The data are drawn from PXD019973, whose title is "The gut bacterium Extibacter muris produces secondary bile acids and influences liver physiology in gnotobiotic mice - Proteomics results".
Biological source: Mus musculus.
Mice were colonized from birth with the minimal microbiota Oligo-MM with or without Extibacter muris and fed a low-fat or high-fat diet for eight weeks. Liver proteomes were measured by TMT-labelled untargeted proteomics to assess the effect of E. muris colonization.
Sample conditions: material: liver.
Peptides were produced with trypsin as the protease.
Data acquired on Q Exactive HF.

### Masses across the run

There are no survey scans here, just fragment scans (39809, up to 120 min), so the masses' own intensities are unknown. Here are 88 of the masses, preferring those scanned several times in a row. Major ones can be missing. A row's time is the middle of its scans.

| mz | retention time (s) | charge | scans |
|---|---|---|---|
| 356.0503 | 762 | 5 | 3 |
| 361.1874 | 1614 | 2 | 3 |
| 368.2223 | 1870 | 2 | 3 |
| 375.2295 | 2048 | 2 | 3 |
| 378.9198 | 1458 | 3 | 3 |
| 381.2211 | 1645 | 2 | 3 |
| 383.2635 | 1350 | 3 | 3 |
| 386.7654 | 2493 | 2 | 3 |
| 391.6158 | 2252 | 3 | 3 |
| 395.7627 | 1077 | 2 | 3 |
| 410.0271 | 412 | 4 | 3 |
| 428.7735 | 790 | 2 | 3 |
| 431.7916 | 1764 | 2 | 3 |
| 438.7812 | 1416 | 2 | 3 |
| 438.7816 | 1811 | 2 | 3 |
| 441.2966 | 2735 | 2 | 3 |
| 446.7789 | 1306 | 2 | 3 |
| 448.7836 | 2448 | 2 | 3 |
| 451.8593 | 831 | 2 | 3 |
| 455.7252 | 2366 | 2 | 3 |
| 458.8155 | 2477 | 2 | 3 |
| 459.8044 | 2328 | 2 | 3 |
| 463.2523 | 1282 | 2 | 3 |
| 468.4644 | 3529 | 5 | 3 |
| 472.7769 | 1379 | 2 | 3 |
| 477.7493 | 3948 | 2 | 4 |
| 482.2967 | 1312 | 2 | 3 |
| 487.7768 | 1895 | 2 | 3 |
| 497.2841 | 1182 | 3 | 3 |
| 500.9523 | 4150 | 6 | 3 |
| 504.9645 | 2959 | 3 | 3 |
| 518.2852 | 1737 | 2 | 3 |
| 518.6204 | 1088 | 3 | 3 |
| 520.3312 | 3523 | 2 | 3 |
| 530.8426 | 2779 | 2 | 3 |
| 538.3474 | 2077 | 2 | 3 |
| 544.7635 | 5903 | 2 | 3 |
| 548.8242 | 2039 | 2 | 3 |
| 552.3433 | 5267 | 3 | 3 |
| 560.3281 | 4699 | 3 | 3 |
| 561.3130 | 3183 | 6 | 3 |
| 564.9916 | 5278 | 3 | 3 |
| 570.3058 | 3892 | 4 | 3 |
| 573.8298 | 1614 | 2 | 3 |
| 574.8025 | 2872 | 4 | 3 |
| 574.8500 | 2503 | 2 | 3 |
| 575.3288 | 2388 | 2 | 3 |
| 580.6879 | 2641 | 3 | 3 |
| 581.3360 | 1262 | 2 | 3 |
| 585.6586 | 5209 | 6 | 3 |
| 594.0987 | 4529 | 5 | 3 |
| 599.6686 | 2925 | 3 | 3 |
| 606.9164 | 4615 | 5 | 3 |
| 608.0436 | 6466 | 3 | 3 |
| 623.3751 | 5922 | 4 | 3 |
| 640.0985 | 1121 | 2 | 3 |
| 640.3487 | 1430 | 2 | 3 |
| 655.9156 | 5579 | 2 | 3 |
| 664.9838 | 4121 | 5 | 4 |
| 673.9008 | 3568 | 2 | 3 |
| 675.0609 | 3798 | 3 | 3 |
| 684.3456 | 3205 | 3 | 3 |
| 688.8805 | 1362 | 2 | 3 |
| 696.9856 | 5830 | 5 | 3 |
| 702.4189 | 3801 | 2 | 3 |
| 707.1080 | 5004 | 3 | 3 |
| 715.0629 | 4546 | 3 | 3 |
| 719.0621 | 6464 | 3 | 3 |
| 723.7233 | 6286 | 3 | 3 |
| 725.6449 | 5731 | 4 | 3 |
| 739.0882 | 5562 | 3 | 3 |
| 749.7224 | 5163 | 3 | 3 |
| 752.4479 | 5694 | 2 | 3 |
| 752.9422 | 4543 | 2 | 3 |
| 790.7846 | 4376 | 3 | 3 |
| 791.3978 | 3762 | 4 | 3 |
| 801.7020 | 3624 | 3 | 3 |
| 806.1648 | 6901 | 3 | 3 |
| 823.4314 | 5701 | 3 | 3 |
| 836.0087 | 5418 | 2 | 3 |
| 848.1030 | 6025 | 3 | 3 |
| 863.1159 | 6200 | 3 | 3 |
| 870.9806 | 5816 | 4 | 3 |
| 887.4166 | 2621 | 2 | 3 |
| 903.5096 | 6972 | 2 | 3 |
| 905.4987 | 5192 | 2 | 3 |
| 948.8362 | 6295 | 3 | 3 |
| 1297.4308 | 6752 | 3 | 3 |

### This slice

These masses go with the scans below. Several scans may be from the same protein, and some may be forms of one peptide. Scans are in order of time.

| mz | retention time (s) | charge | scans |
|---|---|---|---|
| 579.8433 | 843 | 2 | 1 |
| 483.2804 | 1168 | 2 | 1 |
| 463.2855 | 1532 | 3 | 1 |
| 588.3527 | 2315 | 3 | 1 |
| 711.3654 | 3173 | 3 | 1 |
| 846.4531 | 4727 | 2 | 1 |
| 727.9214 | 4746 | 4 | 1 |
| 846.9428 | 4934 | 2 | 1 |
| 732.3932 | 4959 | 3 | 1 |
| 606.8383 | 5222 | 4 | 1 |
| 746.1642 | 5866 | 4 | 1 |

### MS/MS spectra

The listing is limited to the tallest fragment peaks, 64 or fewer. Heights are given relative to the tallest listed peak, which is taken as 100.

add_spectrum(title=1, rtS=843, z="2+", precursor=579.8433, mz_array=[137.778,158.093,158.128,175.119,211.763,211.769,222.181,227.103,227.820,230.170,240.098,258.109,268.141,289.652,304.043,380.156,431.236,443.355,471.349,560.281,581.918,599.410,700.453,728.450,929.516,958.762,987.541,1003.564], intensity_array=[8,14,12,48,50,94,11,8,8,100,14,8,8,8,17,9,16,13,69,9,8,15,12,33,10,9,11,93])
Top candidate: K(+229.16)LQEQQR
Confidence in the match: 35%
Lower-ranked matches: none close
Assigned peaks: 230.170 [tag ion] | 471.349 [b2] | 175.119 [y1] | 728.450 [b4] | 431.236 [y3] | 599.410 [b3] | 158.093 [y1-NH3] | 443.355 [a2] | 700.453 [a4] | 560.281 [y4]

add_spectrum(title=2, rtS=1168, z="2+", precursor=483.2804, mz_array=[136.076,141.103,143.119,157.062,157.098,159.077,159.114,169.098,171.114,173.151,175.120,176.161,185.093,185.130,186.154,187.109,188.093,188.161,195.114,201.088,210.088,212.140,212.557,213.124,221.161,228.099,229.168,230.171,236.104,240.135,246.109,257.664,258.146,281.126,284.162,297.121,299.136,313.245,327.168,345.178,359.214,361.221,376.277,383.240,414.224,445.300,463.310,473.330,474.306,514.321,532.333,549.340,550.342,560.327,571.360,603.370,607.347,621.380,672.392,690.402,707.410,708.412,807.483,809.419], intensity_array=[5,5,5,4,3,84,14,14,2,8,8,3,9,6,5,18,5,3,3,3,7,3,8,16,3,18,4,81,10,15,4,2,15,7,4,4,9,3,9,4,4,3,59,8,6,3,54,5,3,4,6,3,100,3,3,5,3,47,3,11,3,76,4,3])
Top candidate: SAVSASSK(+229.16)
Confidence in the match: 90%
Lower-ranked matches: none close
Assigned peaks: 550.342 [y3] | 159.077 [b2] | 230.171 [tag ion] | 708.412 [y5] | 376.277 [y1] | 463.310 [y2] | 621.380 [y4] | 228.099 [internal SAS-H2O] | 187.109 [internal VS] | 240.135 [b3-H2O] | 258.146 [b3] | 169.098 [internal VS-H2O] | 159.114 [internal VS-CO] | 690.402 [y5-H2O] | 327.168 [b4-H2O] | 532.333 [y3-H2O] | 143.119 [internal AV-CO] | 603.370 [y4-H2O] | 246.109 [internal SAS] | 807.483 [y6] | 345.178 [b4] | 445.300 [y2-H2O] | 171.114 [internal AV]

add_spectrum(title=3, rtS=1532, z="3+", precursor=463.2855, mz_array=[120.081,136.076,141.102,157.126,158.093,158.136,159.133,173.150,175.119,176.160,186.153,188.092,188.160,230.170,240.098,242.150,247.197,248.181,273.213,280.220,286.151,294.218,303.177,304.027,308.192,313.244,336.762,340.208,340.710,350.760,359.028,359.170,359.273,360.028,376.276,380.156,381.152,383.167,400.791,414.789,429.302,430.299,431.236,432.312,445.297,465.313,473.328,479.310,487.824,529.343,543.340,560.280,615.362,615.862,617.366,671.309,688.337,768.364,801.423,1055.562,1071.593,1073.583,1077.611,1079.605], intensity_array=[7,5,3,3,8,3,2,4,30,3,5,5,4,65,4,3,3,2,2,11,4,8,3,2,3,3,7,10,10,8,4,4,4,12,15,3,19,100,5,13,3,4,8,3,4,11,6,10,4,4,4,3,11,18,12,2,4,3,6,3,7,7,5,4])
Top candidate: (+229.16)-K(+229.16)LQEQQR
Confidence in the match: 99%
Lower-ranked matches: none close
Assigned peaks: 230.170 [tag ion] | 175.119 [y1] | 414.789 [b3^2+] | 479.310 [b4^2+] | 431.236 [y3] | 158.093 [y1-NH3] | 294.218 [b1^2+] | 350.760 [b2^2+] | 801.423 [y6] | 688.337 [y5] | 286.151 [y2-NH3] | 543.340 [b5^2+] | 560.280 [y4] | 303.177 [y2] | 671.309 [y5-NH3]

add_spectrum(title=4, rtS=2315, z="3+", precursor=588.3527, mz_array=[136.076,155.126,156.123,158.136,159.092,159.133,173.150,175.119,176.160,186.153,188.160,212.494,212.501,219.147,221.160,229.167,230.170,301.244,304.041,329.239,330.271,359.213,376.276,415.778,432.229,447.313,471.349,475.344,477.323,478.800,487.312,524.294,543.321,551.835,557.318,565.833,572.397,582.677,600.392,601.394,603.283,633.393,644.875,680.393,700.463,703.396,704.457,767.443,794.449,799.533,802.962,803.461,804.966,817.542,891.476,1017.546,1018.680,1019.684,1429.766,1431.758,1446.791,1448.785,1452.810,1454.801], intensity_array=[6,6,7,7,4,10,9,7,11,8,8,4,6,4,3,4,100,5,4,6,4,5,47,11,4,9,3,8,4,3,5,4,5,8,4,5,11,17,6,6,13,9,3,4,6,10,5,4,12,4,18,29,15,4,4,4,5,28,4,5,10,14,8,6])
Top candidate: (+229.16)-K(+229.16)EREEWAK(+229.16)
Confidence in the match: 98%
Lower-ranked matches: none close
Assigned peaks: 230.170 [tag ion] | 376.276 [y1] | 582.677 [parent-NH3^3+] | 447.313 [y2] | 633.393 [y3] | 565.833 [b5^2+] | 524.294 [y6^2+] | 891.476 [y5] | 557.318 [b5-NH3^2+] | 159.092 [imm W]

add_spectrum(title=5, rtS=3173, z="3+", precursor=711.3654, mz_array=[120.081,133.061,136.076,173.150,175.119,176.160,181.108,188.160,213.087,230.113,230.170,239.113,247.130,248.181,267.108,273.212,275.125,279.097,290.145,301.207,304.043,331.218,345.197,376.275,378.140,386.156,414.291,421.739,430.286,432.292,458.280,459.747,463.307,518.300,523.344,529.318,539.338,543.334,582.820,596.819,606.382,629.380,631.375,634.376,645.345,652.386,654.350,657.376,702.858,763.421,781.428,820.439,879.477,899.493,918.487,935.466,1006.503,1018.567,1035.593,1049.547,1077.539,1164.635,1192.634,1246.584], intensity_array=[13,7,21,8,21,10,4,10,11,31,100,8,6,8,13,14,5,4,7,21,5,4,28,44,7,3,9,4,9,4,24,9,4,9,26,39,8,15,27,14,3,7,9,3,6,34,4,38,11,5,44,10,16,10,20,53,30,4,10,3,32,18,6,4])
Top candidate: (+229.16)-DLAQYDAAHHEEFK(+229.16)
Confidence in the match: 99%
Lower-ranked matches: none close
Assigned peaks: 230.170 [tag ion] | 935.466 [b6] | 376.275 [y1] | 781.428 [y4] | 529.318 [b3] | 657.376 [b4] | 652.386 [y3] | 1077.539 [b8] | 1006.503 [b7] | 345.197 [b1] | 523.344 [y2] | 458.280 [b2] | 136.076 [imm Y] | 918.487 [y5] | 120.081 [imm F] | 267.108 [internal HE] | 820.439 [b5] | 430.286 [a2] | 459.747 [y5^2+] | 239.113 [internal HE-CO] | 629.380 [a4] | 247.130 [internal HH-CO] | 763.421 [y4-H2O] | 275.125 [internal HH] | 279.097 [internal YD] | 1049.547 [a8] | 634.376 [y3-H2O]

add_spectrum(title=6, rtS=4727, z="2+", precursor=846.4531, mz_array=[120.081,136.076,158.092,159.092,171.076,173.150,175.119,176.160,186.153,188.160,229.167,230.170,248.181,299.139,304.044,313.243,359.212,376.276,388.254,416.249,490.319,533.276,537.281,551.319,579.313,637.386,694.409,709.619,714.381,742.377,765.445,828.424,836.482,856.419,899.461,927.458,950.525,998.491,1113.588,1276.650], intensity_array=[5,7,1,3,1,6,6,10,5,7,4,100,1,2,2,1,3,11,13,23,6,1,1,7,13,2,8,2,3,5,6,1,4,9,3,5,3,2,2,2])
Top candidate: (+229.16)-WYYNAAGFNK(+229.16)
Confidence in the match: 99%
Lower-ranked matches: none close
Assigned peaks: 230.170 [tag ion] | 416.249 [b1] | 579.313 [b2] | 388.254 [a1] | 376.276 [y1] | 856.419 [b4] | 694.409 [y4] | 136.076 [imm Y] | 551.319 [a2] | 490.319 [y2] | 765.445 [y5] | 927.458 [b5] | 120.081 [imm F] | 742.377 [b3] | 836.482 [y6] | 714.381 [a3] | 950.525 [y7] | 159.092 [imm W] | 899.461 [a5] | 1113.588 [y8] | 998.491 [b6] | 637.386 [y3] | 1276.650 [y9] | 828.424 [a4]

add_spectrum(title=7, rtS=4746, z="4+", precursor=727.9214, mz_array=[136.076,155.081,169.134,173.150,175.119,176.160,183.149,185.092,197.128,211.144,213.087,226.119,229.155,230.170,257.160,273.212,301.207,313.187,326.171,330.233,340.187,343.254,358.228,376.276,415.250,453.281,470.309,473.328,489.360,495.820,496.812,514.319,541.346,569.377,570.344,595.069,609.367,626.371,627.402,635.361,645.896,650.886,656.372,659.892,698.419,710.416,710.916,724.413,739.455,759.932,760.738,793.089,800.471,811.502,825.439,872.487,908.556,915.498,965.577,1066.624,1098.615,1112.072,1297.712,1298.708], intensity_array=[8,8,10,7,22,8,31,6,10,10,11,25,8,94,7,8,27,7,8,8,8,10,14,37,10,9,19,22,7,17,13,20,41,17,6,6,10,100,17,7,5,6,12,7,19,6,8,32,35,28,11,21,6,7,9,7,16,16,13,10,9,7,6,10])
Top candidate: (+229.16)-IYEK(+229.16)PQTEAPQVTGPIEVPVVR
Confidence in the match: 99%
Lower-ranked matches: none close
Assigned peaks: 230.170 [tag ion] | 724.413 [b8^2+] | 759.932 [b9^2+] | 175.119 [y1] | 698.419 [y6] | 470.309 [y4] | 569.377 [y5] | 908.556 [y8] | 965.577 [y9] | 496.812 [b4^2+] | 343.254 [b1] | 1066.624 [y10] | 609.367 [b6^2+] | 453.281 [y4-NH3] | 340.187 [internal PIE] | 326.171 [internal EVP] | 136.076 [imm Y] | 257.160 [y2-NH3] | 659.892 [b7^2+] | 872.487 [b11^2+] | 635.361 [b3] | 811.502 [y7] | 650.886 [b7-H2O^2+]

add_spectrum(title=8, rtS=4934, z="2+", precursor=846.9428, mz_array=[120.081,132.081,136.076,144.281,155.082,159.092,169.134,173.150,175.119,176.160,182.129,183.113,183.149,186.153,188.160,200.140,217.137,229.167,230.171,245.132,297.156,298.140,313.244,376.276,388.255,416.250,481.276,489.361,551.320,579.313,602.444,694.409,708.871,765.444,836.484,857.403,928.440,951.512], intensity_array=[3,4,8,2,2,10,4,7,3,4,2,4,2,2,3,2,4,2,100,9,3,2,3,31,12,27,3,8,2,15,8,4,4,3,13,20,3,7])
Against scan 6, the neutral mass is about 0.98 Da heavier. The peaks in common include scan 6's b1, b2, y1, y4, y5 and y6. Moved by the same mass: scan 6's b4 to 857.403, b5 to 928.440, y7 to 951.512.
Top candidate: (+229.16)-WYYN(+0.98)AAGFNK(+229.16)
Confidence in the match: 99%
Lower-ranked matches: none close
Assigned peaks: 230.171 [tag ion] | 376.276 [y1] | 416.250 [b1] | 857.403 [b4] | 579.313 [b2] | 836.484 [y6] | 388.255 [a1] | 159.092 [imm W] | 136.076 [imm Y] | 951.512 [y7] | 694.409 [y4] | 120.081 [imm F] | 928.440 [b5] | 765.444 [y5] | 551.320 [a2]

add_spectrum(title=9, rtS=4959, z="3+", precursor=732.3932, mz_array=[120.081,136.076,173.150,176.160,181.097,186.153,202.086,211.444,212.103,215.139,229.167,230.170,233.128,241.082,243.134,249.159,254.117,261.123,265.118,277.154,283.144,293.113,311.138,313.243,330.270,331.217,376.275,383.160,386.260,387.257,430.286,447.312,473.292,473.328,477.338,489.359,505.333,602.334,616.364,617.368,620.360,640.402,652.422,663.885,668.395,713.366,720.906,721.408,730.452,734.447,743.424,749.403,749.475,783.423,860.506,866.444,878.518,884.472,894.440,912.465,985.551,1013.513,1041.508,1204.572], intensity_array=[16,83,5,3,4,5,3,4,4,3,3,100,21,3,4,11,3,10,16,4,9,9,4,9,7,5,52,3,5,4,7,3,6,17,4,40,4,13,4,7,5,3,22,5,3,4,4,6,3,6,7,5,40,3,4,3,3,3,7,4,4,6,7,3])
Top candidate: YEEDK(+229.16)FYLEPYLK(+229.16)
Confidence in the match: 99%
Lower-ranked matches: none close
Assigned peaks: 230.170 [tag ion] | 136.076 [imm Y] | 376.275 [y1] | 489.359 [y2] | 749.475 [y4] | 652.422 [y3] | 233.128 [internal PY-CO] | 120.081 [imm F] | 265.118 [a2] | 602.334 [internal EDK(+229.16)] | 249.159 [internal YL-CO] | 261.123 [internal PY] | 293.113 [b2] | 283.144 [internal FY-CO] | 894.440 [b5] | 1041.508 [b6] | 1013.513 [a6] | 473.292 [internal DK(+229.16)] | 620.360 [internal DK(+229.16)F] | 749.403 [internal EDK(+229.16)F] | 311.138 [internal FY] | 860.506 [y5-H2O] | 505.333 [internal K(+229.16)F] | 277.154 [internal YL] | 477.338 [internal K(+229.16)F-CO] | 243.134 [internal LE] | 668.395 [internal K(+229.16)FY] | 878.518 [y5] | 866.444 [a5] | 1204.572 [b7] | 215.139 [internal LE-CO] | 783.423 [internal DK(+229.16)FY]

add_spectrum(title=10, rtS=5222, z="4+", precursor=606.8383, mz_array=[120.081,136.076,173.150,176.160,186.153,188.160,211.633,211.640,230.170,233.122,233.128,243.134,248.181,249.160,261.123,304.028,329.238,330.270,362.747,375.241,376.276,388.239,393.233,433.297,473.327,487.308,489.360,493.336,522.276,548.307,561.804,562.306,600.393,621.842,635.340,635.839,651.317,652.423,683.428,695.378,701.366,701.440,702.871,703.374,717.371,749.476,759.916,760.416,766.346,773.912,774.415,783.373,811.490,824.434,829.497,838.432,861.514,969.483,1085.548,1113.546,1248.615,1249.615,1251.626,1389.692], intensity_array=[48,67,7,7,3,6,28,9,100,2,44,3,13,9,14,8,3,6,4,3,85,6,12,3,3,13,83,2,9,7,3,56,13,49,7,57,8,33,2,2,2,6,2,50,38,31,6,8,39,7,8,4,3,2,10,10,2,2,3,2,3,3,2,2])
Against scan 9, this peptide measures about 229.17 Da heavier. Shared peaks include that scan's y1, y2, y3 and y4. Moved by the same mass: that scan's b2 to 522.276.
Top candidate: (+229.16)-YEEDK(+229.16)FYLEPYLK(+229.16)
Confidence in the match: 99%
Lower-ranked matches: none close
Assigned peaks: 230.170 [tag ion] | 376.276 [y1] | 489.360 [y2] | 136.076 [imm Y] | 635.839 [b6^2+] | 562.306 [b5^2+] | 120.081 [imm F] | 233.128 [internal PY-CO] | 766.346 [b4] | 717.371 [b7^2+] | 652.423 [y3] | 749.476 [y4] | 261.123 [internal PY] | 393.233 [b1] | 838.432 [b9^2+] | 522.276 [b2] | 651.317 [b3] | 774.415 [b8^2+ 13C] | 773.912 [b8^2+] | 375.241 [y4^2+] | 243.134 [internal LE]

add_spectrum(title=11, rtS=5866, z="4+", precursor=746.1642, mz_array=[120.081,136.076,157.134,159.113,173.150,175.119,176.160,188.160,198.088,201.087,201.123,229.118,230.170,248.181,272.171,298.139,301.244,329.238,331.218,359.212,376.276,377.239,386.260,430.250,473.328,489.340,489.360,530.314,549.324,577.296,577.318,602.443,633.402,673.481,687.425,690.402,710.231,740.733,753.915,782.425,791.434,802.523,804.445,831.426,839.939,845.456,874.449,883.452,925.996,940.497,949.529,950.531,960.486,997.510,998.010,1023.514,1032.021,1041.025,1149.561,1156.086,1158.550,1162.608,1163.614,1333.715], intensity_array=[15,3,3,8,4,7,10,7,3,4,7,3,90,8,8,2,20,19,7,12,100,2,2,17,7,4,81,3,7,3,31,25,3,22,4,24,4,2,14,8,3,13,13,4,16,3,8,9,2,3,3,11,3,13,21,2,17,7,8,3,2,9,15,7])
Top candidate: (+229.16)-EAFLNTEDK(+229.16)GDSLDSVEALIK(+229.16)
Confidence in the match: 99%
Lower-ranked matches: none close
Assigned peaks: 376.276 [y1] | 230.170 [tag ion] | 489.360 [y2] | 577.318 [b3] | 602.443 [y3] | 690.402 [b4] | 673.481 [y4] | 998.010 [b14^2+ 13C] | 430.250 [b2] | 1032.021 [b15-H2O^2+] | 839.939 [b11^2+] | 120.081 [imm F] | 753.915 [b9^2+] | 802.523 [y5] | 997.510 [b14^2+] | 804.445 [b5] | 359.212 [b1] | 883.452 [b12^2+] | 874.449 [b12-H2O^2+] | 782.425 [b10^2+] | 1149.561 [b8] | 331.218 [a1] | 1041.025 [b15^2+] | 549.324 [a3] | 201.123 [internal SL] | 201.087 [internal EA] | 831.426 [b11-NH3^2+] | 229.118 [internal LD] | 530.314 [internal DK(+229.16)G]

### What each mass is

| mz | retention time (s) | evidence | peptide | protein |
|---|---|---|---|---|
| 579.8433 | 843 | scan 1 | K(+229.16)LQEQQR (only a guess) | Nucb1, if the peptide is right |
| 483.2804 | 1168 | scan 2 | SAVSASSK(+229.16) | Uqcrb |
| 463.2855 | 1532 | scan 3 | (+229.16)-K(+229.16)LQEQQR | Nucb1 |
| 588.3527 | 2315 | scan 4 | (+229.16)-K(+229.16)EREEWAK(+229.16) | Uqcrb |
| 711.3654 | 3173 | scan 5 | (+229.16)-DLAQYDAAHHEEFK(+229.16) | Nucb1 |
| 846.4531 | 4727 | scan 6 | (+229.16)-WYYNAAGFNK(+229.16) | Uqcrb |
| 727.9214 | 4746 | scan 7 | (+229.16)-IYEK(+229.16)PQTEAPQVTGPIEVPVVR | Crip2 |
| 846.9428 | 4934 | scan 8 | (+229.16)-WYYN(+0.98)AAGFNK(+229.16) | Uqcrb |
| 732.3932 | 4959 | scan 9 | YEEDK(+229.16)FYLEPYLK(+229.16) | Uqcrb |
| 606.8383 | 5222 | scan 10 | (+229.16)-YEEDK(+229.16)FYLEPYLK(+229.16) | Uqcrb |
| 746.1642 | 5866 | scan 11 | (+229.16)-EAFLNTEDK(+229.16)GDSLDSVEALIK(+229.16) | Sptan1 |

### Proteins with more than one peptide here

- Scans 2, 4, 6, 8, 9 and 10: 4 peptides of Cytochrome b-c1 complex subunit 7 (Uqcrb, Q9D855). These scans cover residues 5-12, 20-29, 84-96 and 103-110 of its 111 residues.
- Scans 3 and 5: 2 peptides of Nucleobindin-1 (Nucb1, Q02819). These scans cover residues 163-176 and 204-210 of its 459 residues. Scan 1 may belong here too.